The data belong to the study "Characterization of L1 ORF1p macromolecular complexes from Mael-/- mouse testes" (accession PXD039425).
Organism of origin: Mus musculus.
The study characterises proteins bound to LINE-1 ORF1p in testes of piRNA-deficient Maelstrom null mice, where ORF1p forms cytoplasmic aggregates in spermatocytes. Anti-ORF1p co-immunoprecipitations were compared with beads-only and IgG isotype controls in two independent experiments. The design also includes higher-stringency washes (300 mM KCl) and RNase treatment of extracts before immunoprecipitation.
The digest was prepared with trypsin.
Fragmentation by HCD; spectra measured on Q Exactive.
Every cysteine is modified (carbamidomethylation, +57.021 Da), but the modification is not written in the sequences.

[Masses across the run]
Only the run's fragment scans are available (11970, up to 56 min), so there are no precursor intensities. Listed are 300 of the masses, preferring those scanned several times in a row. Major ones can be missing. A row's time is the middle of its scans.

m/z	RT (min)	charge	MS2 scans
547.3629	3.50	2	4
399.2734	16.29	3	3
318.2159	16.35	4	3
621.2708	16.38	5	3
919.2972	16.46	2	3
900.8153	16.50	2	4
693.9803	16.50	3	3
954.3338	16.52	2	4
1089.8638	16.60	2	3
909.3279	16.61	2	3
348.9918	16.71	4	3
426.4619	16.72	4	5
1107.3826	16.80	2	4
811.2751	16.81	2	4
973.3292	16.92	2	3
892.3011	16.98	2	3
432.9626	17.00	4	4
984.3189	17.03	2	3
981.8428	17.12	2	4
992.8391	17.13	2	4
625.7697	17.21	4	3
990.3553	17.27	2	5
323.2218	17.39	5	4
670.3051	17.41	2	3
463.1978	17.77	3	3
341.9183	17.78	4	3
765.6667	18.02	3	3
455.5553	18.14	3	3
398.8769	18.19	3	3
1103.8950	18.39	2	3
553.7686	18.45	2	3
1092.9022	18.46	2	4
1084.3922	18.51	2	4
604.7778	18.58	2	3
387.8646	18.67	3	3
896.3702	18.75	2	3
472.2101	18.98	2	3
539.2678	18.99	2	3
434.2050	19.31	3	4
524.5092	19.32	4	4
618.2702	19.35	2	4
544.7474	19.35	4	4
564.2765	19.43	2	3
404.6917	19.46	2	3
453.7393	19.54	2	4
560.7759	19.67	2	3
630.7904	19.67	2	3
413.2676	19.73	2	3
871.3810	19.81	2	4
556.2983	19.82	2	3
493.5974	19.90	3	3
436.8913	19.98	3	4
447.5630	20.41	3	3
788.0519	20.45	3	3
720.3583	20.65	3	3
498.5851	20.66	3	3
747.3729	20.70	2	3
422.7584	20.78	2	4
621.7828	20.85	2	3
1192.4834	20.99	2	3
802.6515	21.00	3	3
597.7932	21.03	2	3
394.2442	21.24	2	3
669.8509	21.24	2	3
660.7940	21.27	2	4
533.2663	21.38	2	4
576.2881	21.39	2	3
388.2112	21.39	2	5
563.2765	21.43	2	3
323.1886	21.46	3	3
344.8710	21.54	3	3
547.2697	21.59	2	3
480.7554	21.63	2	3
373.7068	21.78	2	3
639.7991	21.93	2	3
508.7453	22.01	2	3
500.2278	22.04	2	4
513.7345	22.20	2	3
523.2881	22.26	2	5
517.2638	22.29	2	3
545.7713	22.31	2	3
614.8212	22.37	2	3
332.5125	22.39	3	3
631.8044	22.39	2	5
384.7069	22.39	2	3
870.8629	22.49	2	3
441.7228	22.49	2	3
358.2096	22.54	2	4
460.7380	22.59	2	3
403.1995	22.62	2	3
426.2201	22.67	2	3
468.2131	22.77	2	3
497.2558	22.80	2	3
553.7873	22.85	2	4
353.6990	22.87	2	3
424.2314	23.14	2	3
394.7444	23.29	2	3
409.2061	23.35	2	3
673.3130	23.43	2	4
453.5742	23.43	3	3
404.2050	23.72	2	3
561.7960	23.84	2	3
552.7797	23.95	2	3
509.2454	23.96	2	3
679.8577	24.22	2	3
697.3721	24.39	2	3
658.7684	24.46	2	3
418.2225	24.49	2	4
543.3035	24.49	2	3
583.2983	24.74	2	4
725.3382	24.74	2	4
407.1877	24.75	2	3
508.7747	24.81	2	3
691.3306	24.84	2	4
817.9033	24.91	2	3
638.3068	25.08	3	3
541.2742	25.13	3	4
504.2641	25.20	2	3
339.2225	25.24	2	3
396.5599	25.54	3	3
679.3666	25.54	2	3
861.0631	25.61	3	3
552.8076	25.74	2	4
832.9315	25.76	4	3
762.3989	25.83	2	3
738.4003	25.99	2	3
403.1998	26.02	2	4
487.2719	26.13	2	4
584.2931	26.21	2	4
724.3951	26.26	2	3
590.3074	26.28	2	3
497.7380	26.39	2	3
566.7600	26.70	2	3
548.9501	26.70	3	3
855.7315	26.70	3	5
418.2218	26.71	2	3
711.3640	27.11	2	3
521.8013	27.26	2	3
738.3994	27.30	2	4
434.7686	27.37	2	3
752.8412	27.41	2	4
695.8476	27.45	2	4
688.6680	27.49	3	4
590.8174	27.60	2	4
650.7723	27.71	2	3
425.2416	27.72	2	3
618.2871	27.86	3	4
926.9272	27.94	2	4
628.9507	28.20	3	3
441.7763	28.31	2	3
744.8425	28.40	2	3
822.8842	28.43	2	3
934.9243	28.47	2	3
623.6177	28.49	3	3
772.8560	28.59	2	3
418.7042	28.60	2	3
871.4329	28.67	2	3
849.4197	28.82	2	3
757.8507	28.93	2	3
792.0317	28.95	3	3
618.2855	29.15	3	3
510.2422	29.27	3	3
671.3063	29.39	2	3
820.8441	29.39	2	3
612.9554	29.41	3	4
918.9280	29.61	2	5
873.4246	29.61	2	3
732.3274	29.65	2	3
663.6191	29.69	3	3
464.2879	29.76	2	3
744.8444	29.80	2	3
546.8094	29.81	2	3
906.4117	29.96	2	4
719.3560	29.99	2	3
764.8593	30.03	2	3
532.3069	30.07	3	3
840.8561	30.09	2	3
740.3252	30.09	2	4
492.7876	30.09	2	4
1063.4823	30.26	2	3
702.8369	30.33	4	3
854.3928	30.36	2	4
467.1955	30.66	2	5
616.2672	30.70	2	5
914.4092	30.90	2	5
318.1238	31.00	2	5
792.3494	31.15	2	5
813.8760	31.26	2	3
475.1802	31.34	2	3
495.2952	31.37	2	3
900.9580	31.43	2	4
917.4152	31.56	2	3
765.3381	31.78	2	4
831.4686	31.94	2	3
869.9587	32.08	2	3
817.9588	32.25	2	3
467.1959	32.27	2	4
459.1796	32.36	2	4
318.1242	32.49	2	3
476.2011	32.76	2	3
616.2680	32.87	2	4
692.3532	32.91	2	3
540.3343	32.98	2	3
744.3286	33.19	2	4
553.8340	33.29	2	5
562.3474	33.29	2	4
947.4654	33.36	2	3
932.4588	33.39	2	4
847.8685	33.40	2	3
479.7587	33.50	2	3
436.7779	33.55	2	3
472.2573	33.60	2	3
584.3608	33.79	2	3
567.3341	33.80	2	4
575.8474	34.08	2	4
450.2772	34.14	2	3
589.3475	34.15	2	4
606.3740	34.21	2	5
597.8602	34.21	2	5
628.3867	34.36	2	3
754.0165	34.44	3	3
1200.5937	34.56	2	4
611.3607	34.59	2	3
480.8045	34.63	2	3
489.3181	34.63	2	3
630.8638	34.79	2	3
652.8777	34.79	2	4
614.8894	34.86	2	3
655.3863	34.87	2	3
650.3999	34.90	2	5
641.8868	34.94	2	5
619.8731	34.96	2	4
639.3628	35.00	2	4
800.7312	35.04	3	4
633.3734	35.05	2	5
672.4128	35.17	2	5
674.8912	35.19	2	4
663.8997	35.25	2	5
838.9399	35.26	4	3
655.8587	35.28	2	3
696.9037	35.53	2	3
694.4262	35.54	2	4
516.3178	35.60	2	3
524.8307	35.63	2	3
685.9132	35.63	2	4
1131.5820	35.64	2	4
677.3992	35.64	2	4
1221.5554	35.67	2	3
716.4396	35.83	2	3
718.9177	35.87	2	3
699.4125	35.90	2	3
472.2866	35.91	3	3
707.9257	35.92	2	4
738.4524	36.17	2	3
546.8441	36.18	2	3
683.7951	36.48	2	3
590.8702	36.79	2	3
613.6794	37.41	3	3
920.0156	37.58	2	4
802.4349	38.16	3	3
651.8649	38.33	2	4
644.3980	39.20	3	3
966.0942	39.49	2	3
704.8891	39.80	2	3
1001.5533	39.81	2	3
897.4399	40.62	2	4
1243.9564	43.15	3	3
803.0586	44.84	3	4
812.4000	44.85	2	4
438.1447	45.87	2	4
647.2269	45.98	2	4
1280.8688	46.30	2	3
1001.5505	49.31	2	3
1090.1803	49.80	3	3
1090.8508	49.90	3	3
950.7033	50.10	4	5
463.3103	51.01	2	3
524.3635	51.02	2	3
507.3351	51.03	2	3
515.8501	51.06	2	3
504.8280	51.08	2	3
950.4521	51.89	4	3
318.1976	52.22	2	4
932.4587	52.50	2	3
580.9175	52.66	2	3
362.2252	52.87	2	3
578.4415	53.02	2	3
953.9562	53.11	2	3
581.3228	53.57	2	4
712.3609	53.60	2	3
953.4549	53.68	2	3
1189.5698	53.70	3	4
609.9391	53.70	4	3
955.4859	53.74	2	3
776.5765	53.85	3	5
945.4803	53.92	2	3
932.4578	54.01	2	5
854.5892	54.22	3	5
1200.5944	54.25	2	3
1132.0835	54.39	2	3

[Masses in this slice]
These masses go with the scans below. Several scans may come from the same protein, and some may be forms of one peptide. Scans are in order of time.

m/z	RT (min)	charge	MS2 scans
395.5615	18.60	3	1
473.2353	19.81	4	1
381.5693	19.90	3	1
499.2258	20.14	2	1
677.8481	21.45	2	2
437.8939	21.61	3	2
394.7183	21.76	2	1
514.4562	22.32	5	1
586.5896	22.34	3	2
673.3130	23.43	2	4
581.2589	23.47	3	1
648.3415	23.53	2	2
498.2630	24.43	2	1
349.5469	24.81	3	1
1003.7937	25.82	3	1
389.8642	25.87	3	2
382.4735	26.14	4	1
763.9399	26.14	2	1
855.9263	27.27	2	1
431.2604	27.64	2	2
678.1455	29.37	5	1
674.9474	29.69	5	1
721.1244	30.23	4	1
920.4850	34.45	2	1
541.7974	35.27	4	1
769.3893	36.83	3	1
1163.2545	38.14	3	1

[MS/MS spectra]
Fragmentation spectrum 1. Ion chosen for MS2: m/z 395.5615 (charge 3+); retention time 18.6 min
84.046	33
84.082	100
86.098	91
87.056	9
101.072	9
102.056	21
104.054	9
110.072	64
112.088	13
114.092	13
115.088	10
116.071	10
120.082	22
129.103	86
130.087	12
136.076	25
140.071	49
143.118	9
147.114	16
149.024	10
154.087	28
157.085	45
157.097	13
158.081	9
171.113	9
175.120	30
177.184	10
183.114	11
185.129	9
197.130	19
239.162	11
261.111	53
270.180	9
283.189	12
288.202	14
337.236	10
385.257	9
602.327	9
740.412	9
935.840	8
Ions assigned: {"y1 +R": 175.120, "y2 +I": 288.202, "y3 +P": 385.257, "b2 +LG": 171.113, "b3 +V": 270.180, "a2": 143.118, "L/I immonium": 86.098, "N immonium": 87.056, "R-NH3 immonium": 112.088}
Top candidate: LGVDNTLSPIR
Conf.: 0.55
From: Origin recognition complex subunit 1 (Orc1, Q9Z1N2), if the peptide is right

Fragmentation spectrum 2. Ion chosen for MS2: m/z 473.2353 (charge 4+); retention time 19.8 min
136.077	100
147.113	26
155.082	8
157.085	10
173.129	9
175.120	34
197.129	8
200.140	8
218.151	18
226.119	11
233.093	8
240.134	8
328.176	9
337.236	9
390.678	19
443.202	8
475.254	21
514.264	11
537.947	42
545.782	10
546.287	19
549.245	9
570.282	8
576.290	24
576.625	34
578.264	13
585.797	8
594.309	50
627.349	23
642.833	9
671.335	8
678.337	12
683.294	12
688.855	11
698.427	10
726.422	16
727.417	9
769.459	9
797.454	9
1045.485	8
Ions assigned: {"y1 +R": 175.120, "y6": 678.337, "y10²⁺": 545.782, "y11²⁺ +P": 594.309, "y12²⁺ +P": 642.833, "y15³⁺ +NRG": 537.947, "y16³⁺ +D": 576.290, "b4": 549.245, "y11-NH3²⁺": 585.797, "int GP": 155.082, "int NRG": 328.176, "int DNRG": 443.202, "Y immonium": 136.077, "y16³⁺ iso1": 576.625}
Top candidate: YDNRGPPGGNR[Dimethyl]GGFQNR
Conf.: 0.85
From: Heterogeneous nuclear ribonucleoprotein U-like protein 1 (Hnrnpul1, Q8VDM6)

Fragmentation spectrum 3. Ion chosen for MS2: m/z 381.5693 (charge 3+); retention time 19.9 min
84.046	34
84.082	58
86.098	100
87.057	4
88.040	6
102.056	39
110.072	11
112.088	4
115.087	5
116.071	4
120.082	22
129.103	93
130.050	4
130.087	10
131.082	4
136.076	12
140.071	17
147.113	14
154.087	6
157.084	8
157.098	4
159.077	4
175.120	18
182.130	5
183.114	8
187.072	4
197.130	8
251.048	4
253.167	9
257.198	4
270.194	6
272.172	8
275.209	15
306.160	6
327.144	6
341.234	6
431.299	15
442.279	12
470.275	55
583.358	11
Ions assigned: {"y1 +K": 147.113, "y2 +K": 275.209, "y4 +GV": 431.299, "b2 +LR": 270.194, "b3 +A": 341.234, "b4 +E": 470.275, "b5 +I": 583.358, "y1-H2O": 129.103, "y1-NH3": 130.087, "y2-H2O": 257.198, "b2-NH3": 253.167, "a4": 442.279, "E-H2O immonium": 84.046, "K-NH3 immonium": 84.082, "L/I immonium": 86.098, "E immonium": 102.056, "R-NH3 immonium": 112.088}
Top candidate: LRAEIEGVKK
Conf.: 0.99

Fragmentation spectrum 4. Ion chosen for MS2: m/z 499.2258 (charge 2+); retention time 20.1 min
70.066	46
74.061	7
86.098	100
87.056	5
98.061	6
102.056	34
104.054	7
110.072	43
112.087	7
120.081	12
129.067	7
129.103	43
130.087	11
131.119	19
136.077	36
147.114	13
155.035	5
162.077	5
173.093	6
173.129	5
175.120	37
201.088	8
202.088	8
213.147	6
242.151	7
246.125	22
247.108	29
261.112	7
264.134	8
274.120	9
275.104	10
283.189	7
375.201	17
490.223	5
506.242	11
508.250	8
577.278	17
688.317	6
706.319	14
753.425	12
Ions assigned: {"y1 +R": 175.120, "y3 +AE": 375.201, "y4 +M": 506.242, "y5 +A": 577.278, "y6 +E": 706.319, "y6-H2O": 688.317, "b2-H2O": 274.120, "b2-NH3": 275.104, "a2": 264.134, "prec-H2O²⁺": 490.223, "E immonium": 102.056, "M immonium": 104.054, "R-NH3 immonium": 112.087, "Y immonium": 136.077}
Top candidate: QYEAMAER
Conf.: 0.99

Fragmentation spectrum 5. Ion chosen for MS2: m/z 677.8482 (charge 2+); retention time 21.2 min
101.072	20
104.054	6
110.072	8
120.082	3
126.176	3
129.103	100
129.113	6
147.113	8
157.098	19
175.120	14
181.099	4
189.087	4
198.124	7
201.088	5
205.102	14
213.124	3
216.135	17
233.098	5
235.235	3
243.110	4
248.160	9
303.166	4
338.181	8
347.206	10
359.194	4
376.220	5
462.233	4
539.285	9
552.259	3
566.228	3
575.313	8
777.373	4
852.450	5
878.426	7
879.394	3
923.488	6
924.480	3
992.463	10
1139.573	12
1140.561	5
Ions assigned: {"y1 +K": 147.113, "y2 +T": 248.160, "y3 +Q": 376.220, "y4 +Y": 539.285, "y7 +EAL": 852.450, "y8 +A": 923.488, "y10 +SE": 1139.573, "b2 +SK": 216.135, "b3 +S": 303.166, "y1-H2O": 129.103, "y3-NH3": 359.194, "b2-H2O": 198.124, "Q immonium": 101.072}
Top candidate: SKSEAEALYQTK
Conf.: 0.99
Apparently also in the isolation window: TMQNTSDLDTAR (2+, m/z 676.81): y1 175.120, b2 233.098, y3 347.206, y4 462.233, y5 575.313, y7 777.373, y8 878.426, y9 992.463

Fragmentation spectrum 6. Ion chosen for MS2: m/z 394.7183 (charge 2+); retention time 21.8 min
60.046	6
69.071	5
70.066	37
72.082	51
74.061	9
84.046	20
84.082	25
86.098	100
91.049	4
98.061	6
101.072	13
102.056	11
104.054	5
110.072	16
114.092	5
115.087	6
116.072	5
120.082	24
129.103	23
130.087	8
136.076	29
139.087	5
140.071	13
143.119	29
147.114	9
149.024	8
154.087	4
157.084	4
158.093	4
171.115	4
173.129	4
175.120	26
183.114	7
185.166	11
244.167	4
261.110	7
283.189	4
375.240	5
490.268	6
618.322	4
Ions assigned: {"y1 +R": 175.120, "y3 +SI": 375.240, "y4 +D": 490.268, "y5 +Q": 618.322, "b2 +GL": 171.115, "y1-NH3": 158.093, "a2": 143.119, "S immonium": 60.046, "Q-NH3 immonium": 84.046, "L/I immonium": 86.098, "Q immonium": 101.072}
Top candidate: GLQDSIR
Conf.: 0.55
From: Desmoplakin (Dsp, E9Q557), if the peptide is right

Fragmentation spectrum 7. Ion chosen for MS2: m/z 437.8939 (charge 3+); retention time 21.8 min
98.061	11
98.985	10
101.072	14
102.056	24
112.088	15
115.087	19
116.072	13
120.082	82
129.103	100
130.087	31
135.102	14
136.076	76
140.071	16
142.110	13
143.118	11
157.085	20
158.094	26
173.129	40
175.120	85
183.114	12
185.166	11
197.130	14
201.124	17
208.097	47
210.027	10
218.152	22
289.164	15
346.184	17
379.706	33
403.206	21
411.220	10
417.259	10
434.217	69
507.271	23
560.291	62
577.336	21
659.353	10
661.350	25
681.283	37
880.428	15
Ions assigned: {"y1 +R": 175.120, "y4 +GFQ": 507.271, "y7 +PFE": 880.428, "y8³⁺ +R": 346.184, "b6²⁺": 403.206, "y1-NH3": 158.094, "Q immonium": 101.072, "E immonium": 102.056, "R-NH3 immonium": 112.088, "F immonium": 120.082}
Top candidate: KM[Oxidation]RPFEGFQR
Conf.: 0.90
From: Heterogeneous nuclear ribonucleoprotein U-like protein 1 (Hnrnpul1, Q8VDM6)

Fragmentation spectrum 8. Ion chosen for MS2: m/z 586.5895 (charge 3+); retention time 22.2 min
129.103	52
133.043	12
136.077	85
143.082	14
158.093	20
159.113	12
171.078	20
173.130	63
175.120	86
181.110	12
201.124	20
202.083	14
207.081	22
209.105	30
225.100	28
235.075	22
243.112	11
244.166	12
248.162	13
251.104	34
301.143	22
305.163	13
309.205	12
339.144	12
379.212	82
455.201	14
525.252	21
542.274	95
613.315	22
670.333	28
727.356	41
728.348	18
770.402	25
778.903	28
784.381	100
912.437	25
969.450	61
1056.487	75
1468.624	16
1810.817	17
Ions assigned: {"y1 +R": 175.120, "y3 +GF": 379.212, "y4 +Y": 542.274, "y5 +A": 613.315, "y6 +G": 670.333, "y7 +G": 727.356, "y8 +G": 784.381, "y10 +GA": 912.437, "y11 +G": 969.450, "y12 +S": 1056.487, "b2 +M[Oxidation]S": 235.075, "y1-NH3": 158.093, "y2-NH3": 305.163, "y4-NH3": 525.252, "b2-CH4SO": 171.078, "a2": 207.081, "int AH-CO": 181.110, "int SGG": 202.083, "int AH": 209.105, "int HS": 225.100, "int GGAG": 243.112, "int HSGG": 339.144, "C(cam) immonium": 133.043, "Y immonium": 136.077}
Top candidate: M[Oxidation]SCVAHSGGAGGGAYGFR
Conf.: 0.99

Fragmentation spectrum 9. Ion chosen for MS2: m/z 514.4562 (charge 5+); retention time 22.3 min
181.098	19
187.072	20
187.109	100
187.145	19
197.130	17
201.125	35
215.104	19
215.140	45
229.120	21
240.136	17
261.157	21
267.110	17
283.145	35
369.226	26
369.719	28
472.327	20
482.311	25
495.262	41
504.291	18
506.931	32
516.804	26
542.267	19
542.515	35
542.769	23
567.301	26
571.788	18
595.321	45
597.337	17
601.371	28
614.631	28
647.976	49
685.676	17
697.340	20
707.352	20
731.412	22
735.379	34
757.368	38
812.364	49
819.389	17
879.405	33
Ions assigned: {"y5": 595.321, "y16³⁺": 647.976, "y17³⁺ +I": 685.676, "b2 +EG": 187.072, "y13-H2O²⁺": 819.389}
Top candidate: EGVVEITGKHEERQDEHGYISR
Conf.: 0.60
From: Heat shock protein beta-1 (Hspb1, P14602), if the peptide is right

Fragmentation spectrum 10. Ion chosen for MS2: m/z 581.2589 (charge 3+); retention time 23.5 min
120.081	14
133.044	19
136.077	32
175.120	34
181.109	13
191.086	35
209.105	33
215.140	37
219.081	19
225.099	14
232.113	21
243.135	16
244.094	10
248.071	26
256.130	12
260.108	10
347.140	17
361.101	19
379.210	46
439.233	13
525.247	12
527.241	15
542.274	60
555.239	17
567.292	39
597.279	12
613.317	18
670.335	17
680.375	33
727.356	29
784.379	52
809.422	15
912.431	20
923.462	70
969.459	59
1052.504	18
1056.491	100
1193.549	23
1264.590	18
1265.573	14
Against scan 8, the neutral mass is about 15.99 Da lighter. The peaks in common include scan 8's y4, y5, y6, y7, y8, y10, y11 and y12. Shifted by that mass: that scan's b2 to 219.081.
Ions assigned: {"y1 +R": 175.120, "y3 +GF": 379.210, "y4 +Y": 542.274, "y5 +A": 613.317, "y6 +G": 670.335, "y7 +G": 727.356, "y8 +G": 784.379, "y10 +GA": 912.431, "y11 +G": 969.459, "y12 +S": 1056.491, "y13 +H": 1193.549, "y13²⁺": 597.279, "y14 +A": 1264.590, "b2 +MS": 219.081, "y4-NH3": 525.247, "b3-H2O": 361.101, "a2": 191.086, "int AH-CO": 181.109, "int AH": 209.105, "int HS": 225.099, "int CV-CO": 232.113, "int SC": 248.071, "int CV": 260.108, "int SCV": 347.140, "F immonium": 120.081, "C(cam) immonium": 133.044, "Y immonium": 136.077}
Top candidate: MSCVAHSGGAGGGAYGFR
Conf.: 0.99

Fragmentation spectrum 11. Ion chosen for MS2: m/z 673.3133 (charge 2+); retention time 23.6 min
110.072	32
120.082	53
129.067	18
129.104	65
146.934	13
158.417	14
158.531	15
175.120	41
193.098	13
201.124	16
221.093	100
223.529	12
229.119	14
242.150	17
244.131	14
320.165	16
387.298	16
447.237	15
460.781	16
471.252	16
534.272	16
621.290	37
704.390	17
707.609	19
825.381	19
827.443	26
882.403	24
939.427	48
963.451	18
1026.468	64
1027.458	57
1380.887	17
Ions assigned: {"y1 +R": 175.120, "y4 +ASN": 447.237, "y5 +S": 534.272, "y6 +S": 621.290, "y8 +GF": 825.381, "y9 +G": 882.403, "y10 +G": 939.427, "y11 +S": 1026.468, "b2 +YG": 221.093, "b3 +V": 320.165, "a2": 193.098, "int GVS": 244.131, "F immonium": 120.082}
Top candidate: YGVSGGGFSSASNR
Conf.: 0.99

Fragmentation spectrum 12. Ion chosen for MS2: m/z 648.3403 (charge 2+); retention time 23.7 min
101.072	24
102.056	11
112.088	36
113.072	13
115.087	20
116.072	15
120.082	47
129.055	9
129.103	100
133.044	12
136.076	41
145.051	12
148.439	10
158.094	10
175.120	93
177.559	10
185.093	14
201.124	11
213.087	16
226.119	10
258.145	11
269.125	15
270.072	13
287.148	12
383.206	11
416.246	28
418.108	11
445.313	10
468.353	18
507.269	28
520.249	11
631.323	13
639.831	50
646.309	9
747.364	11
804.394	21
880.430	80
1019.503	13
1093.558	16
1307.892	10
Compared with scan 7, this peptide measures about 15.99 Da lighter. Shared peaks include that scan's y1, y4 and y7.
Ions assigned: {"y1 +R": 175.120, "y4 +GFQ": 507.269, "y7 +PFE": 880.430, "b3 +KMR": 416.246, "y1-NH3": 158.094, "y8-NH3": 1019.503, "prec-NH3²⁺": 639.831, "Q immonium": 101.072, "E immonium": 102.056, "R-NH3 immonium": 112.088, "F immonium": 120.082}
Top candidate: KMRPFEGFQR
Conf.: 0.90
From: Heterogeneous nuclear ribonucleoprotein U-like protein 1 (Hnrnpul1, Q8VDM6)

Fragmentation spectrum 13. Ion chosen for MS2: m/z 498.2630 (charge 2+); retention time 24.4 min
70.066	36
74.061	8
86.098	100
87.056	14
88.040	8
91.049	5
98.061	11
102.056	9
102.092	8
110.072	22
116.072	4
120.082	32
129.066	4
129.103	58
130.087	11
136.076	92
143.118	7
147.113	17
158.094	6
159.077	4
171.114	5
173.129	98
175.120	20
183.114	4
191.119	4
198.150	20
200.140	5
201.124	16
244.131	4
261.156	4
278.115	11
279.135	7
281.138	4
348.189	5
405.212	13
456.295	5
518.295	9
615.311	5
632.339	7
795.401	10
Ions assigned: {"y1 +K": 147.113, "y2 +N": 261.156, "y3 +S": 348.189, "y4 +G": 405.212, "y5 +L": 518.295, "y6 +N": 632.339, "y7 +Y": 795.401, "b2 +SL": 201.124, "y1-H2O": 129.103, "y1-NH3": 130.087, "y2-NH3": 244.131, "y6-NH3": 615.311, "b2-H2O": 183.114, "a2": 173.129, "int LG-CO": 143.118, "int LG": 171.114, "int YN": 278.115, "L/I immonium": 86.098, "N immonium": 87.056, "Y immonium": 136.076}
Top candidate: SLYNLGSNK
Conf.: 0.99

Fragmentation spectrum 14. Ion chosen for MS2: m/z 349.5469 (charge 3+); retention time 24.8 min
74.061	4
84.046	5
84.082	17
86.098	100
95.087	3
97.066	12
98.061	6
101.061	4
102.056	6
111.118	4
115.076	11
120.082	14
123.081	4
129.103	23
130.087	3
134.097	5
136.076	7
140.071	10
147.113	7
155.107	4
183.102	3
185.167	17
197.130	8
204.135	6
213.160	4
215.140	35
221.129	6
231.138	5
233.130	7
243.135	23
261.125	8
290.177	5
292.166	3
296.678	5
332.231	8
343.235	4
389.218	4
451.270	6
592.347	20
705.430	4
Ions assigned: {"y1 +K": 147.113, "y1²⁺": 74.061, "y2 +G": 204.135, "y3 +K": 332.231, "y5 +PY": 592.347, "y5²⁺": 296.678, "y6 +I": 705.430, "b2 +IV": 213.160, "y1-H2O": 129.103, "y1-NH3": 130.087, "a2": 185.167, "int EI-CO": 215.140, "int PY-CO": 233.130, "int EI": 243.135, "int PY": 261.125, "int YK": 292.166, "int PYK": 389.218, "E-H2O immonium": 84.046, "K-NH3 immonium": 84.082, "L/I immonium": 86.098, "E immonium": 102.056, "Y immonium": 136.076}
Top candidate: IVEIPYKGK
Conf.: 0.99
From: Squamous cell carcinoma antigen 2 (Scca2, Q9Z2G2)

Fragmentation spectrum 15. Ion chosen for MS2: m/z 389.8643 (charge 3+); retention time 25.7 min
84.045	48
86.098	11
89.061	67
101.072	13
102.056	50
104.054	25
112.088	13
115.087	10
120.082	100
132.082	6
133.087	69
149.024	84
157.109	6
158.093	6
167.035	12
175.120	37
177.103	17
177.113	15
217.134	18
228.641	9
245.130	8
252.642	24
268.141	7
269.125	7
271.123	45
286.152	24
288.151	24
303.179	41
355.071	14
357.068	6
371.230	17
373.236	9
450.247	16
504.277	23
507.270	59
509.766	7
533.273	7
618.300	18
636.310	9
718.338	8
Compared with scan 12, the neutral mass is about 128.09 Da lighter. The peaks in common include that scan's y1 and y4. Moved by the same mass: that scan's b3 to 288.151 (b2 here).
Ions assigned: {"y1 +R": 175.120, "y2 +Q": 303.179, "y3 +F": 450.247, "y4 +G": 507.270, "y5 +E": 636.310, "b2 +MR": 288.151, "b6": 718.338, "y1-H2O": 157.109, "y1-NH3": 158.093, "y2-NH3": 286.152, "y5-H2O": 618.300, "y8-H2O²⁺": 509.766, "b2-NH3": 271.123, "int PF-CO": 217.134, "int PF": 245.130, "E-H2O immonium": 84.045, "Q immonium": 101.072, "E immonium": 102.056, "M immonium": 104.054, "R-NH3 immonium": 112.088, "F immonium": 120.082}
Top candidate: MRPFEGFQR
Conf.: 0.99
From: Heterogeneous nuclear ribonucleoprotein U-like protein 1 (Hnrnpul1, Q8VDM6)

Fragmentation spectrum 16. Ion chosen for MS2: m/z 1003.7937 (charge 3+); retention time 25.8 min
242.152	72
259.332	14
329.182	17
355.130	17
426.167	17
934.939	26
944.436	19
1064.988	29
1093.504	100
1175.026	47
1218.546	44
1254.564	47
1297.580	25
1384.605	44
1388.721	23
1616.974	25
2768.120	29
Ions assigned: {"y22²⁺": 1064.988, "y23²⁺ +G": 1093.504, "y24²⁺ +Y": 1175.026, "y25²⁺ +S": 1218.546, "y27²⁺ +SA": 1297.580, "y29²⁺ +SS": 1384.605, "b2 +LQ": 242.152, "b3 +S": 329.182}
Top candidate: LQSSSASYGGGFGGGSCQLGGGR[Methyl]GVSTCSTR
Conf.: 0.35

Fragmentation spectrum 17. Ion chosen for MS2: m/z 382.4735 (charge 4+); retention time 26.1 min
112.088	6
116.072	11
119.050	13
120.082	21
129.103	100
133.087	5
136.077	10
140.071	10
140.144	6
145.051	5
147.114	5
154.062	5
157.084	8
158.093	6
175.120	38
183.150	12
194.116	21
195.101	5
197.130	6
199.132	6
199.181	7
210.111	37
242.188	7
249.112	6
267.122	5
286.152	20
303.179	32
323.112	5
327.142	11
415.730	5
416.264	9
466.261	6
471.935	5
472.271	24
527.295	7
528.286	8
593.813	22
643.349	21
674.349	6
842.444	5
Ions assigned: {"y1 +R": 175.120, "y2 +Q": 303.179, "y3 +L": 416.264, "y5 +EE": 674.349, "y6²⁺ +R": 415.730, "y7²⁺ +L": 472.271, "y9²⁺ +NE": 593.813, "y10²⁺ +V": 643.349, "y11³⁺ +K": 471.935, "b2 +LK": 242.188, "y1-NH3": 158.093, "y2-NH3": 286.152, "y4-H2O": 527.295, "y4-NH3": 528.286, "R-NH3 immonium": 112.088}
Top candidate: LKVNELREELQR
Conf.: 0.99
From: Heterogeneous nuclear ribonucleoprotein U-like protein 1 (Hnrnpul1, Q8VDM6)

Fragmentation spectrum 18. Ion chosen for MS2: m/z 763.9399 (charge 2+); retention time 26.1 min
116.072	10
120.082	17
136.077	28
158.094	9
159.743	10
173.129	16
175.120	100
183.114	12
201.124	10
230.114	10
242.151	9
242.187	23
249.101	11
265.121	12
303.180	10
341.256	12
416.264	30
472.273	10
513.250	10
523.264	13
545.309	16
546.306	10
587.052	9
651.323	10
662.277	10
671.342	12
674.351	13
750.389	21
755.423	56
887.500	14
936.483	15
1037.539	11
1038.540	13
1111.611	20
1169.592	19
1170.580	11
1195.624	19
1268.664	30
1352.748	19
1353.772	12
The same neutral mass as scan 17, in a different charge state and at about the same time. Recurring here: that scan's b2, y1, y2, y3, y5 and y7²⁺.
Ions assigned: {"y1 +R": 175.120, "y2 +Q": 303.180, "y3 +L": 416.264, "y4 +E": 545.309, "y5 +E": 674.351, "y7²⁺ +LR": 472.273, "b2 +LK": 242.187, "b3 +V": 341.256, "b9": 1111.611, "b11 +LQ": 1352.748, "y1-NH3": 158.094, "y9-NH3": 1169.592, "y10-NH3": 1268.664, "prec-NH3²⁺": 755.423, "int LQ": 242.151}
Top candidate: LKVNELREELQR
Conf.: 0.99
From: Heterogeneous nuclear ribonucleoprotein U-like protein 1 (Hnrnpul1, Q8VDM6)
Apparently also in the isolation window: VTQGTTSVVQSFNR (2+, m/z 762.40): b2 201.124, y4 523.264, y5 651.323, y6 750.389, y9 1037.539

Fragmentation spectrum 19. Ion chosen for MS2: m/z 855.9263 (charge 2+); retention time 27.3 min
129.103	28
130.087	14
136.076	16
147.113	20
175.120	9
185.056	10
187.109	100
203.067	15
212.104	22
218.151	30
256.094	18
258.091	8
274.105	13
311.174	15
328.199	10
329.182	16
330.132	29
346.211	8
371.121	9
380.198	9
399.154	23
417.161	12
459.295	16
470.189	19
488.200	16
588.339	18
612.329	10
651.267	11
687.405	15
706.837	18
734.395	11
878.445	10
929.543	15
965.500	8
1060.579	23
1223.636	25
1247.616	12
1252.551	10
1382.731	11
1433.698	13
Ions assigned: {"y1 +K": 147.113, "y2 +A": 218.151, "y3 +Q": 346.211, "y4 +L": 459.295, "y5 +E": 588.339, "y6 +V": 687.405, "y8 +NK": 929.543, "y9 +M": 1060.579, "y10 +Y": 1223.636, "y10²⁺": 612.329, "b3 +DVD": 330.132, "b4 +S": 417.161, "b5 +A": 488.200, "b6 +Y": 651.267, "b11": 1252.551, "y1-H2O": 129.103, "y1-NH3": 130.087, "y3-H2O": 328.199, "y3-NH3": 329.182, "b4-H2O": 399.154, "b5-H2O": 470.189, "a2": 187.109, "int DS-H2O": 185.056, "int DS": 203.067, "int DSA-H2O": 256.094, "int DSA": 274.105, "Y immonium": 136.076}
Top candidate: DVDSAYMNKVELQAK
Conf.: 0.99

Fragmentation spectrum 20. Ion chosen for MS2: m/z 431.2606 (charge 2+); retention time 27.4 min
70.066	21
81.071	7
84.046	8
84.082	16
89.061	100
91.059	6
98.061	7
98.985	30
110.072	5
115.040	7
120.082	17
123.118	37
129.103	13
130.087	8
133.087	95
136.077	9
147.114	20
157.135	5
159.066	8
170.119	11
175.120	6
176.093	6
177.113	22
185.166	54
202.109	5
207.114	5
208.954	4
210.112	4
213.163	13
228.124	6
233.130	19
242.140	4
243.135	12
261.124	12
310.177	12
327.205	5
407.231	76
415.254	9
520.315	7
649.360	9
Against scan 14, this peptide measures about 185.11 Da lighter. Recurring here: that scan's b2 and y1. Shifted by that mass: that scan's y5 to 407.231 (y3 here), y6 to 520.315 (y4 here).
Ions assigned: {"y1 +K": 147.114, "y2 +Y": 310.177, "y3 +P": 407.231, "y4 +I": 520.315, "y5 +E": 649.360, "b2 +IV": 213.163, "y1-H2O": 129.103, "y1-NH3": 130.087, "a2": 185.166, "P immonium": 70.066, "E-H2O immonium": 84.046, "K-NH3 immonium": 84.082, "Y immonium": 136.077}
Top candidate: IVEIPYK
Conf.: 0.99
From: Squamous cell carcinoma antigen 2 (Scca2, Q9Z2G2)

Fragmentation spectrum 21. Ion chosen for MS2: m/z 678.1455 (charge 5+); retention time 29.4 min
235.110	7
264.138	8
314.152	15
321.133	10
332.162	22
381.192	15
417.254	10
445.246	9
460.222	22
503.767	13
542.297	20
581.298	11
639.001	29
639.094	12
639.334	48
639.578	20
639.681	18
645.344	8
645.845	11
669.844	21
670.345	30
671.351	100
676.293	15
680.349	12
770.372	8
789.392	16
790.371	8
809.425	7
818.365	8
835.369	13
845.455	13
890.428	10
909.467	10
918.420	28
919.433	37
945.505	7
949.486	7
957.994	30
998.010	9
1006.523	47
Ions assigned: {"y6": 789.392, "y7 +R": 945.505, "y9²⁺ +TD": 581.298, "y10²⁺ +K": 645.344, "y13²⁺ +SQL": 809.425, "y15²⁺ +EA": 909.467, "y16²⁺ +P": 957.994, "y16³⁺": 639.001, "y17²⁺ +P": 1006.523, "y17³⁺": 671.351, "y16-NH3²⁺": 949.486, "y17-NH3²⁺": 998.010, "b7-CH4SO": 770.372, "int PSF-H2O": 314.152, "int PSF": 332.162, "int PSFL": 445.246, "int PPSFL": 542.297, "y16³⁺ iso1": 639.334, "y10²⁺ iso1": 645.845}
Top candidate: TEM[Oxidation]KQEAPPSFLPPEASQLKTDRPQFQNR
Conf.: 0.85
From: Heterogeneous nuclear ribonucleoprotein U-like protein 1 (Hnrnpul1, Q8VDM6)

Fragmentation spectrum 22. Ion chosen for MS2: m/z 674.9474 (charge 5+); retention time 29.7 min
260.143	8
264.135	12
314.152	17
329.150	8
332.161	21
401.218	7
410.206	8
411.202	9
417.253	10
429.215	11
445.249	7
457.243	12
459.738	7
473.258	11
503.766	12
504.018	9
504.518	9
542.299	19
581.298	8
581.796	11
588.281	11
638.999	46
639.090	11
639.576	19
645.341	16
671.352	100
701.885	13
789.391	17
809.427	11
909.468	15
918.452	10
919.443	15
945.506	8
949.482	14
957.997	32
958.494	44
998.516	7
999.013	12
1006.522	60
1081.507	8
Against scan 21, the neutral mass is about 15.99 Da lighter. The peaks in common include scan 21's y9²⁺, y10²⁺, y13²⁺, y15²⁺, y16²⁺, y16³⁺, y17²⁺ and y17³⁺.
Ions assigned: {"y7": 945.506, "y7²⁺": 473.258, "y9²⁺ +TD": 581.298, "y10²⁺ +K": 645.341, "y11²⁺ +L": 701.885, "y13²⁺ +SQ": 809.427, "y15²⁺ +EA": 909.468, "y16²⁺ +P": 957.997, "y16³⁺": 638.999, "y17²⁺ +P": 1006.522, "y17³⁺": 671.352, "y16-NH3²⁺": 949.482, "b10-H2O": 1081.507, "int MK": 260.143, "int PSF-H2O": 314.152, "int PSF": 332.161, "int PPSF": 429.215, "int PSFL": 445.249, "int KQEA": 457.243, "int PPSFL": 542.299, "y9²⁺ iso1": 581.796, "y16²⁺ iso1": 958.494}
Top candidate: TEMKQEAPPSFLPPEASQLKTDRPQFQNR
Conf.: 0.90
From: Heterogeneous nuclear ribonucleoprotein U-like protein 1 (Hnrnpul1, Q8VDM6)

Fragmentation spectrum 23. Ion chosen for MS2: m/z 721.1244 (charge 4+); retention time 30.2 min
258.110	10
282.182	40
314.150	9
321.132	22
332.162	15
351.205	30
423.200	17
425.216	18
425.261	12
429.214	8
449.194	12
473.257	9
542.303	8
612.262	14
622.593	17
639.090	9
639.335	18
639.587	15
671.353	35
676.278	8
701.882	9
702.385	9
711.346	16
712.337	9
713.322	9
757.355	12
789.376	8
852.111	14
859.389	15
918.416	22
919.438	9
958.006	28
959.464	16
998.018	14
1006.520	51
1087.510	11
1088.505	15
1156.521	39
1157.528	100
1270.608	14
Against scan 22, this peptide measures about 489.23 Da lighter. Recurring here: that scan's y7²⁺, y11²⁺, y16²⁺, y17²⁺ and y17³⁺.
Ions assigned: {"y7²⁺": 473.257, "y11²⁺": 701.882, "y16²⁺": 958.006, "y17²⁺ +P": 1006.520, "y17³⁺": 671.353, "y22⁴⁺": 639.090, "b2 +QE": 258.110, "b7": 757.355, "y17-NH3²⁺": 998.018, "int PSF-H2O": 314.150, "int PSF": 332.162, "int PPSF": 429.214, "int PPSFL": 542.303, "y22⁴⁺ iso1": 639.335, "y22⁴⁺ iso2": 639.587, "y11²⁺ iso1": 702.385}
Top candidate: QEAPPSFLPPEASQLKTDRPQFQNR
Conf.: 0.90
From: Heterogeneous nuclear ribonucleoprotein U-like protein 1 (Hnrnpul1, Q8VDM6)

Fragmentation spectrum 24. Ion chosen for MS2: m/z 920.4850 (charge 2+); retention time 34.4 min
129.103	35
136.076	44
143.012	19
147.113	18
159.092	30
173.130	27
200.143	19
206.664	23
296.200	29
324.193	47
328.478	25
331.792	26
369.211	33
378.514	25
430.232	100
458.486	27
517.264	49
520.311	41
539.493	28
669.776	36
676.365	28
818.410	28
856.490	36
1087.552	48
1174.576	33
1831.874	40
Ions assigned: {"y1 +K": 147.113, "y4 +PGE": 430.232, "y5 +S": 517.264, "y11": 1087.552, "y12 +S": 1174.576, "b3 +[Gln->pyro-Glu]-QIV": 324.193, "y1-H2O": 129.103, "b5-H2O": 520.311, "a3": 296.200}
Top candidate: [Gln->pyro-Glu]-QIVLTQSPALMSASPGEK
Conf.: 0.85
From: Immunoglobulin kappa variable 4-68 (Igkv4-68, A0A0B4J1I7)

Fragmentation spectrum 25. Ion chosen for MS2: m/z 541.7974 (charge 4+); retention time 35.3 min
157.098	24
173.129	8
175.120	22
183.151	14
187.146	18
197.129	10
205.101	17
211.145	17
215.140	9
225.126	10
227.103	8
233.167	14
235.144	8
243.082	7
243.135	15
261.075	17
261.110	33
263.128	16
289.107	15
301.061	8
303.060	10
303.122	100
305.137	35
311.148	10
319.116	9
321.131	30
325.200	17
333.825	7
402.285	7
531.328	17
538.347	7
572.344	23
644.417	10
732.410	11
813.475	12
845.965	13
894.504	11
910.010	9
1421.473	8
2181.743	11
Ions assigned: {"y1 +R": 175.120, "y3 +KV": 402.285, "y4 +E": 531.328, "y5 +L": 644.417, "y7 +SY": 894.504, "y12²⁺": 732.410, "y14²⁺ +NL": 845.965, "y15²⁺ +Q": 910.010, "b2 +IT": 215.140, "b2-H2O": 197.129, "a2": 187.146}
Top candidate: ITMQNLNDRLASYLEKVR
Conf.: 0.99

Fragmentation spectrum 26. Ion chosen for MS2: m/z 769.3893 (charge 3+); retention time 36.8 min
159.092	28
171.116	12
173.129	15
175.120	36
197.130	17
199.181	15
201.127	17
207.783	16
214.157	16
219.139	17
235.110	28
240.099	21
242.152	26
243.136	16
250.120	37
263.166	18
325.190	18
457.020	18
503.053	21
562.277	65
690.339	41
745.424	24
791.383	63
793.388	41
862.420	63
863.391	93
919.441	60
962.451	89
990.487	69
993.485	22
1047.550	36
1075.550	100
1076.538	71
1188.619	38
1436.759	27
Ions assigned: {"y1 +R": 175.120, "y5": 690.339, "y6 +T": 791.383, "y7 +A": 862.420, "y8 +Q": 990.487, "b5": 562.277, "b7 +WD": 863.391, "b8 +V": 962.451, "b9 +L": 1075.550, "b10 +I": 1188.619, "a2": 250.120, "int IQ-CO": 214.157, "int YA": 235.110, "int IQ": 242.152, "W immonium": 159.092}
Top candidate: NYAGRWDVLIQQATQCLNR
Conf.: 0.99
From: Heterogeneous nuclear ribonucleoprotein U-like protein 1 (Hnrnpul1, Q8VDM6)

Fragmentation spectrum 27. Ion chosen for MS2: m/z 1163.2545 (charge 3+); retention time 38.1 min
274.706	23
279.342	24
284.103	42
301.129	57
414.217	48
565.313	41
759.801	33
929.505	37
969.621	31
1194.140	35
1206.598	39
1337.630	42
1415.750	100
Ions assigned: {"y4": 565.313, "y7 +NHI": 929.505, "y11": 1415.750, "b2 +WN": 301.129, "b3 +L": 414.217, "b2-NH3": 284.103}
Top candidate: WNLLQQQGTSSISGTNNLEPLFENHINYLR picked at isotope +1
Conf.: 0.20
Competing matches: WNLLQQQGTSSISGTNN[Deamidated]LEPLFENHINYLR (confidence 0.15); WNLLQQQGTSSISGTN[Deamidated]NLEPLFENHINYLR (confidence 0.15)
The 1 Da shift has two readings: isotope or deamidation.

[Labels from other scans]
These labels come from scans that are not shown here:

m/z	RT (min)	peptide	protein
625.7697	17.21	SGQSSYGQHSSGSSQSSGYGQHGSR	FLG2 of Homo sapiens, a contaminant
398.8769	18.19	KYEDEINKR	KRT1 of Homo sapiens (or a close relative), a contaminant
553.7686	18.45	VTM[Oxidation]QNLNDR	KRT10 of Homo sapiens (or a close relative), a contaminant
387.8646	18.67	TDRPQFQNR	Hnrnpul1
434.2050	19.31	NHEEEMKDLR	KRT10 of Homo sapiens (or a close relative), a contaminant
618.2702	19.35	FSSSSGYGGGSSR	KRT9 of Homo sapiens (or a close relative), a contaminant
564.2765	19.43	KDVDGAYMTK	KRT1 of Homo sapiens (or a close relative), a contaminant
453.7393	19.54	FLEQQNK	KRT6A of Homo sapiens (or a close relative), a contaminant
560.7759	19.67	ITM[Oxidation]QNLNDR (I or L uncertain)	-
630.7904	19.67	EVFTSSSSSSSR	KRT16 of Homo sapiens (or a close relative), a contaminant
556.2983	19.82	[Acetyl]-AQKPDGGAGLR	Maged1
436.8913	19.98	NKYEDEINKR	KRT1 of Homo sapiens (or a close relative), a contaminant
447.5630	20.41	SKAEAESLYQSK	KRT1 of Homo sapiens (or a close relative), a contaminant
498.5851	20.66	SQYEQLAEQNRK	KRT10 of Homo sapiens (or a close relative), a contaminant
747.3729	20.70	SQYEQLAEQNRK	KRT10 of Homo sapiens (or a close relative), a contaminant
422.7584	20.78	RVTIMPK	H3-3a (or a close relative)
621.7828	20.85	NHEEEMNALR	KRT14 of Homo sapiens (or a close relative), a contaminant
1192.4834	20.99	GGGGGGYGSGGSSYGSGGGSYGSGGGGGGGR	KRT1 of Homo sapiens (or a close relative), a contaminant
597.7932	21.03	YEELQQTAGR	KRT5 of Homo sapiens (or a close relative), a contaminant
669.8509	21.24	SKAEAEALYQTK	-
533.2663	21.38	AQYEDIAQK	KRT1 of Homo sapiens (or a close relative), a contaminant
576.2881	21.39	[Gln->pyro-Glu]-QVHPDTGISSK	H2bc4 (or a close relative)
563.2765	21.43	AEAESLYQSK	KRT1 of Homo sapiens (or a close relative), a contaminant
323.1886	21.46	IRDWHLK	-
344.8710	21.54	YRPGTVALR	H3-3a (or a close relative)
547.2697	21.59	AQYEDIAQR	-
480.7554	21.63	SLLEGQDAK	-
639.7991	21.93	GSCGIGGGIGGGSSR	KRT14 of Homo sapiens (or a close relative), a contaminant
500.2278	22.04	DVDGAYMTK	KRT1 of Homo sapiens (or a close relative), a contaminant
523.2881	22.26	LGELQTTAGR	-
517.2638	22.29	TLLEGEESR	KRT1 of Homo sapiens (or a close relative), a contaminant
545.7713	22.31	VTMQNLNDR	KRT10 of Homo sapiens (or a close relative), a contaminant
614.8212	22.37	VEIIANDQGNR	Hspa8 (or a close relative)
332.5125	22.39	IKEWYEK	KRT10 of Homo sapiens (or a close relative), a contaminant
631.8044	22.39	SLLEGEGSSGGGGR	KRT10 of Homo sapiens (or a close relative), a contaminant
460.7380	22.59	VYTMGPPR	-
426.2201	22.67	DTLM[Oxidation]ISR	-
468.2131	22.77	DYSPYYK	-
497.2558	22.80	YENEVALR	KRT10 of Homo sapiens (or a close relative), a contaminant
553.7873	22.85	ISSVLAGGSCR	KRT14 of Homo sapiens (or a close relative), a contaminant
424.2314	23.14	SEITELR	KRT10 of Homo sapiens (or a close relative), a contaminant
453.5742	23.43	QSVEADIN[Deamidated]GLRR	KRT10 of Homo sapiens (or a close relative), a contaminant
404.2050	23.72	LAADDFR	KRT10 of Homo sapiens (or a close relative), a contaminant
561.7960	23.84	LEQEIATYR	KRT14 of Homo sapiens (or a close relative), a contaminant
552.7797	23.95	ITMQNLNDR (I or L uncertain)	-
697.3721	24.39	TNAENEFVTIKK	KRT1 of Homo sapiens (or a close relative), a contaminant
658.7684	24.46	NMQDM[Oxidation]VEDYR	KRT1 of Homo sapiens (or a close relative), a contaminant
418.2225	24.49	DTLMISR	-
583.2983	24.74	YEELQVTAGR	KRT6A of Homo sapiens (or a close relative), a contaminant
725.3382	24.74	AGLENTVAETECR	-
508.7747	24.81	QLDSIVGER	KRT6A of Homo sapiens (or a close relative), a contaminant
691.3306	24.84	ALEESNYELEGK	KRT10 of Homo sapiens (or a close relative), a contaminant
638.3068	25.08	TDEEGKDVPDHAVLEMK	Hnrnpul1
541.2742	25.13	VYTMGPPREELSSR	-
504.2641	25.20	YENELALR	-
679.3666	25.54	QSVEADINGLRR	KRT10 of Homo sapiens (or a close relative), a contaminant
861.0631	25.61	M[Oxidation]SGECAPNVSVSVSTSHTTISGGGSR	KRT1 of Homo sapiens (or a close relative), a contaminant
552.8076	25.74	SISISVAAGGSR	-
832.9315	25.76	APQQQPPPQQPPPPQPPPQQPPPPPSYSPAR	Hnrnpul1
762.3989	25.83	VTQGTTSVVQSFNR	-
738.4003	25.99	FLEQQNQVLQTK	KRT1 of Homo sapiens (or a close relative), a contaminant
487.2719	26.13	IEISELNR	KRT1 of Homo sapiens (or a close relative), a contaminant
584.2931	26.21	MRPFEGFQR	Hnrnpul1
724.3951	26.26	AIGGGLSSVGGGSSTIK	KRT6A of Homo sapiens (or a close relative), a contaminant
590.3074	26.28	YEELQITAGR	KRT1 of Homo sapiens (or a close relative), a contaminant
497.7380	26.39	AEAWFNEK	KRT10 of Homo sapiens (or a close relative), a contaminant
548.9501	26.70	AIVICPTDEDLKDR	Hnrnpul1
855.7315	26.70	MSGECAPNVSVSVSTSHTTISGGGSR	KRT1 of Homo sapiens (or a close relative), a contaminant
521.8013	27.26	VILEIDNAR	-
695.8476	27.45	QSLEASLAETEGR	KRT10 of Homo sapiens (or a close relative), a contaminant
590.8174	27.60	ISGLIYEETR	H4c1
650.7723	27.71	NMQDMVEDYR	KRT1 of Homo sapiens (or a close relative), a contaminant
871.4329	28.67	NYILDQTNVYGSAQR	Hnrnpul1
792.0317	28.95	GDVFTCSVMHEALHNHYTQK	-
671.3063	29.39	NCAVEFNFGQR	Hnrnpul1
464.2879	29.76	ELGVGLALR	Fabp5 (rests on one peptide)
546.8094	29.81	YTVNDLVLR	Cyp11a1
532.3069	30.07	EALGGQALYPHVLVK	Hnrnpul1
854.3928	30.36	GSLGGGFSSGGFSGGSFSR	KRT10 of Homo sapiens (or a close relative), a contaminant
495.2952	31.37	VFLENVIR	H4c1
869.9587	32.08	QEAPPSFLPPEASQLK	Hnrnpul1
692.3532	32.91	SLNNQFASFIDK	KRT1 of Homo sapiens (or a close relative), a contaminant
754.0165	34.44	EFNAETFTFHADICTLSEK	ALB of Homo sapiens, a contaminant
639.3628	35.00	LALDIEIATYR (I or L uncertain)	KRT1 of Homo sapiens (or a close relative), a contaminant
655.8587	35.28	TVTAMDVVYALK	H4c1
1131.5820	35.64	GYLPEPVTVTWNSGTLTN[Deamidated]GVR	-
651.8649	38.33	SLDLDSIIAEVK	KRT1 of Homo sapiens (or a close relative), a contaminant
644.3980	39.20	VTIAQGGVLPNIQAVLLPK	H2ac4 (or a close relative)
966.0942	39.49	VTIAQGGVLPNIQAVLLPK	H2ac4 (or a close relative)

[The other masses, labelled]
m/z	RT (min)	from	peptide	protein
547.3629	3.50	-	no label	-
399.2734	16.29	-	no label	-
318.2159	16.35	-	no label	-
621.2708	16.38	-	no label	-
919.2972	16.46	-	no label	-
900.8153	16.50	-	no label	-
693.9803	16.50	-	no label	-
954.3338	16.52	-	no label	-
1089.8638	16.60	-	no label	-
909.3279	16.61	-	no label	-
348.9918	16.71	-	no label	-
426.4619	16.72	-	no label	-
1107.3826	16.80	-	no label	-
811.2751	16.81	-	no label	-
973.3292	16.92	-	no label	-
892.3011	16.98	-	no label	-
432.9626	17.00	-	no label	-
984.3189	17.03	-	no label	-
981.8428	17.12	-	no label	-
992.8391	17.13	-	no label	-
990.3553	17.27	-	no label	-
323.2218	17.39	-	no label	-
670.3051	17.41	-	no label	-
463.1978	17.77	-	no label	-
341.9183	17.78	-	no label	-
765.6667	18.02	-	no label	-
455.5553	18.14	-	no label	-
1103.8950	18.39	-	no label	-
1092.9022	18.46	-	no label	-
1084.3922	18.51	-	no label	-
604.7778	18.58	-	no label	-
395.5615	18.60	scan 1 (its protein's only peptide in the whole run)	LGVDNTLSPIR (uncertain)	Orc1, if the peptide is right (rests on one peptide)
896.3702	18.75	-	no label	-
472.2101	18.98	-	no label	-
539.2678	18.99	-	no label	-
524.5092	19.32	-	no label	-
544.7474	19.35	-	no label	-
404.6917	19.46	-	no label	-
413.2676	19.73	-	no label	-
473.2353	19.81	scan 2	YDNRGPPGGNR[Dimethyl]GGFQNR	Hnrnpul1
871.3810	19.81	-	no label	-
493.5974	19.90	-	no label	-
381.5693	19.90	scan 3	LRAEIEGVKK	-
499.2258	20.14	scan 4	QYEAMAER	-
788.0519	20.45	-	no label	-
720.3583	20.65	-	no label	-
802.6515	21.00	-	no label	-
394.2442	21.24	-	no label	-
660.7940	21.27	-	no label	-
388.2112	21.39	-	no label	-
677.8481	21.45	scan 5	SKSEAEALYQTK	-
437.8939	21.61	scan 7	KM[Oxidation]RPFEGFQR	Hnrnpul1
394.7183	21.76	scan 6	GLQDSIR (uncertain)	Dsp, if the peptide is right
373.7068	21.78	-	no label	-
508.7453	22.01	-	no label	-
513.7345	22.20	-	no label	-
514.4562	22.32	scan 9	EGVVEITGKHEERQDEHGYISR (uncertain)	Hspb1, if the peptide is right
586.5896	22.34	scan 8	M[Oxidation]SCVAHSGGAGGGAYGFR	-
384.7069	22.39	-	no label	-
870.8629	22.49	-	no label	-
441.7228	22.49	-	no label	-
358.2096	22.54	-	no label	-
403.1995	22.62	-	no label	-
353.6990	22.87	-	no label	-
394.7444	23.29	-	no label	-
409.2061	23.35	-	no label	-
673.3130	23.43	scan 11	YGVSGGGFSSASNR	-
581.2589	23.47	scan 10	MSCVAHSGGAGGGAYGFR	-
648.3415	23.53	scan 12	KMRPFEGFQR	Hnrnpul1
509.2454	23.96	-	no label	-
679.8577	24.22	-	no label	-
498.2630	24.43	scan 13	SLYNLGSNK	-
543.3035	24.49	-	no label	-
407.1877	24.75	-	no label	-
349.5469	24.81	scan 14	IVEIPYKGK	Scca2
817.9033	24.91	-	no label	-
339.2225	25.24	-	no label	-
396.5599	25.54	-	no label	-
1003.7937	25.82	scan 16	LQSSSASYGGGFGGGSCQLGGGR[Methyl]GVSTCSTR (only a guess)	-
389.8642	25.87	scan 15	MRPFEGFQR	Hnrnpul1
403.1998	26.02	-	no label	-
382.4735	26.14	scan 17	LKVNELREELQR	Hnrnpul1
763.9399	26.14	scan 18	LKVNELREELQR	Hnrnpul1
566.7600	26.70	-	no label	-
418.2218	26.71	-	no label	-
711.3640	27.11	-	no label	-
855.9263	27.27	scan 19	DVDSAYMNKVELQAK	-
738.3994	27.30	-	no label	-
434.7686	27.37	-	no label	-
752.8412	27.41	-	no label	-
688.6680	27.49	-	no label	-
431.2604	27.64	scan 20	IVEIPYK	Scca2
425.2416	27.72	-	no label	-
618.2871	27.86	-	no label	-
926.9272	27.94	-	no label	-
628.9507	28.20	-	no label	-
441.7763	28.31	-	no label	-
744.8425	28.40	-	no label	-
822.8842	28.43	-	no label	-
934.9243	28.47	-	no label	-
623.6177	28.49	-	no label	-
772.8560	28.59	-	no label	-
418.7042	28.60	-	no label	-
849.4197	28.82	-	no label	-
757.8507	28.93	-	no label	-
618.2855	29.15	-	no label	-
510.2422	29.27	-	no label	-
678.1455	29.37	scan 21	TEM[Oxidation]KQEAPPSFLPPEASQLKTDRPQFQNR	Hnrnpul1
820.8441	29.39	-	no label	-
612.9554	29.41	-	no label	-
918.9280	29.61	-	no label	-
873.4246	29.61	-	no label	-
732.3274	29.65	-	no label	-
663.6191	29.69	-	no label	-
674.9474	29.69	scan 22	TEMKQEAPPSFLPPEASQLKTDRPQFQNR	Hnrnpul1
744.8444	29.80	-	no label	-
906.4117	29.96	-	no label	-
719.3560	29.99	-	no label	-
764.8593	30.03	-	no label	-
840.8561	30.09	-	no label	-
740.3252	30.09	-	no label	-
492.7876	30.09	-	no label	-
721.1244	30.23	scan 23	QEAPPSFLPPEASQLKTDRPQFQNR	Hnrnpul1
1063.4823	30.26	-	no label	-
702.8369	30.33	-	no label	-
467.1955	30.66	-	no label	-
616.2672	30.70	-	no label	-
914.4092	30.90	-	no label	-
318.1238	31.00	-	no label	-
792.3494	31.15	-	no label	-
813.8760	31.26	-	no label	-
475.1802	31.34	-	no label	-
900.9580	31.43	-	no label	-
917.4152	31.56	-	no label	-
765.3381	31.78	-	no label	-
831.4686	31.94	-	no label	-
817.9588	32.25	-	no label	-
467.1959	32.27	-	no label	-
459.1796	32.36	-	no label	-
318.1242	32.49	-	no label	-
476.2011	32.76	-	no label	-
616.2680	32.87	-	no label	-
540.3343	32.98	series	probably a PEG-type polymer or detergent, one of a series with steps of C2H4O	-
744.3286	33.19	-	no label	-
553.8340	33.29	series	probably a PEG-type polymer or detergent, one of a series with steps of C2H4O	-
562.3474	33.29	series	probably a PEG-type polymer or detergent, one of a series with steps of C2H4O	-
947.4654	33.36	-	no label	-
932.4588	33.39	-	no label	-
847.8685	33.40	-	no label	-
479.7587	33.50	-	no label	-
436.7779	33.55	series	probably a PEG-type polymer or detergent, one of a series with steps of C2H4O	-
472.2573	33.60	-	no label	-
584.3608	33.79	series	probably a PEG-type polymer or detergent, one of a series with steps of C2H4O	-
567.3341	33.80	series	probably a PEG-type polymer or detergent, one of a series with steps of C2H4O	-
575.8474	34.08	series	probably a PEG-type polymer or detergent, one of a series with steps of C2H4O	-
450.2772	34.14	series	probably a PEG-type polymer or detergent, one of a series with steps of C2H4O	-
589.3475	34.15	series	probably a PEG-type polymer or detergent, one of a series with steps of C2H4O	-
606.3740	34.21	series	probably a PEG-type polymer or detergent, one of a series with steps of C2H4O	-
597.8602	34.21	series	probably a PEG-type polymer or detergent, one of a series with steps of C2H4O	-
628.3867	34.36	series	probably a PEG-type polymer or detergent, one of a series with steps of C2H4O	-
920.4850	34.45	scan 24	[Gln->pyro-Glu]-QIVLTQSPALMSASPGEK	Igkv4-68
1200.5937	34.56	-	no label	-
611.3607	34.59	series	probably a PEG-type polymer or detergent, one of a series with steps of C2H4O	-
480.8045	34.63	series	probably a PEG-type polymer or detergent, one of a series with steps of C2H4O	-
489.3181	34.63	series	probably a PEG-type polymer or detergent, one of a series with steps of C2H4O	-
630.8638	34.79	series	probably a PEG-type polymer or detergent, one of a series with steps of C2H4O	-
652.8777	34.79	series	probably a PEG-type polymer or detergent, one of a series with steps of C2H4O	-
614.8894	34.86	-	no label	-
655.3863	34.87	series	probably a PEG-type polymer or detergent, one of a series with steps of C2H4O	-
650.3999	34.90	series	probably a PEG-type polymer or detergent, one of a series with steps of C2H4O	-
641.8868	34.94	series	probably a PEG-type polymer or detergent, one of a series with steps of C2H4O	-
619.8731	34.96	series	probably a PEG-type polymer or detergent, one of a series with steps of C2H4O	-
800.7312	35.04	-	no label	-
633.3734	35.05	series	probably a PEG-type polymer or detergent, one of a series with steps of C2H4O	-
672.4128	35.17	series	probably a PEG-type polymer or detergent, one of a series with steps of C2H4O	-
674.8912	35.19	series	probably a PEG-type polymer or detergent, one of a series with steps of C2H4O	-
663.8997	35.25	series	probably a PEG-type polymer or detergent, one of a series with steps of C2H4O	-
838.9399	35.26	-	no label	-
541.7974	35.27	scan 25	ITMQNLNDRLASYLEKVR	-
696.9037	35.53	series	probably a PEG-type polymer or detergent, one of a series with steps of C2H4O	-
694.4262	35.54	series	probably a PEG-type polymer or detergent, one of a series with steps of C2H4O	-
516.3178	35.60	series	probably a PEG-type polymer or detergent, one of a series with steps of C2H4O	-
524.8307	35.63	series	probably a PEG-type polymer or detergent, one of a series with steps of C2H4O	-
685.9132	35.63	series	probably a PEG-type polymer or detergent, one of a series with steps of C2H4O	-
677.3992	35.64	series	probably a PEG-type polymer or detergent, one of a series with steps of C2H4O	-
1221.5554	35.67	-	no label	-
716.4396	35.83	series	probably a PEG-type polymer or detergent, one of a series with steps of C2H4O	-
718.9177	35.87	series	probably a PEG-type polymer or detergent, one of a series with steps of C2H4O	-
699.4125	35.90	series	probably a PEG-type polymer or detergent, one of a series with steps of C2H4O	-
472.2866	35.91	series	probably a PEG-type polymer or detergent, one of a series with steps of C2H4O	-
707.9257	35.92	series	probably a PEG-type polymer or detergent, one of a series with steps of C2H4O	-
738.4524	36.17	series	probably a PEG-type polymer or detergent, one of a series with steps of C2H4O	-
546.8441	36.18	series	probably a PEG-type polymer or detergent, one of a series with steps of C2H4O	-
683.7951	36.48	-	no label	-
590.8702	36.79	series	probably a PEG-type polymer or detergent, one of a series with steps of C2H4O	-
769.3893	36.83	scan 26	NYAGRWDVLIQQATQCLNR	Hnrnpul1
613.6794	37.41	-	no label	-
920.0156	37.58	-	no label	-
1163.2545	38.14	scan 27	WNLLQQQGTSSISGTNNLEPLFENHINYLR picked at isotope +1 (only a guess)	-
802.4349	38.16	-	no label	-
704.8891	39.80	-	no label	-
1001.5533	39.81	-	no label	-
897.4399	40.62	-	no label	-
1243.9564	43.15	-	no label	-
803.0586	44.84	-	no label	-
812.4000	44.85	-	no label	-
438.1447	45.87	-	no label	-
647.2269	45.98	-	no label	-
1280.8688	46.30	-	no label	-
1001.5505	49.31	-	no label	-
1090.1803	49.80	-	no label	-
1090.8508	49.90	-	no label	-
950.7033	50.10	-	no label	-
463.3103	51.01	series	probably a PEG-type polymer or detergent, one of a series with steps of C2H4O	-
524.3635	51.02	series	probably a PEG-type polymer or detergent, one of a series with steps of C2H4O	-
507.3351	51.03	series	probably a PEG-type polymer or detergent, one of a series with steps of C2H4O	-
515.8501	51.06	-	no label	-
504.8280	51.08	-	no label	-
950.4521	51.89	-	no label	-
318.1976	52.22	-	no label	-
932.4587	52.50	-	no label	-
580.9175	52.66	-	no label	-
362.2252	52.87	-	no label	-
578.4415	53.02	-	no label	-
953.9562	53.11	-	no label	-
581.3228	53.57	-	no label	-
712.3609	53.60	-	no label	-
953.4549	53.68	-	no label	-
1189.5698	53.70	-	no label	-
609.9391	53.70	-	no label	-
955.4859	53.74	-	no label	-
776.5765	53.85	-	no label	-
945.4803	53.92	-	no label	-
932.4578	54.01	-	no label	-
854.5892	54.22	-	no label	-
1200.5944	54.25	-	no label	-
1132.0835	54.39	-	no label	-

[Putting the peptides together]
- Scans 2, 7, 12, 15, 17, 18, 21, 22, 23 and 26: 7 peptides of Heterogeneous nuclear ribonucleoprotein U-like protein 1 (Hnrnpul1, Q8VDM6). These scans cover residues 6-17, 144-172, 473-491, 518-527 and 629-645 of its 859 residues.
- Scans 14 and 20: 2 peptides of Squamous cell carcinoma antigen 2 (Scca2, Q9Z2G2). These scans cover residues 229-237 of its 388 residues.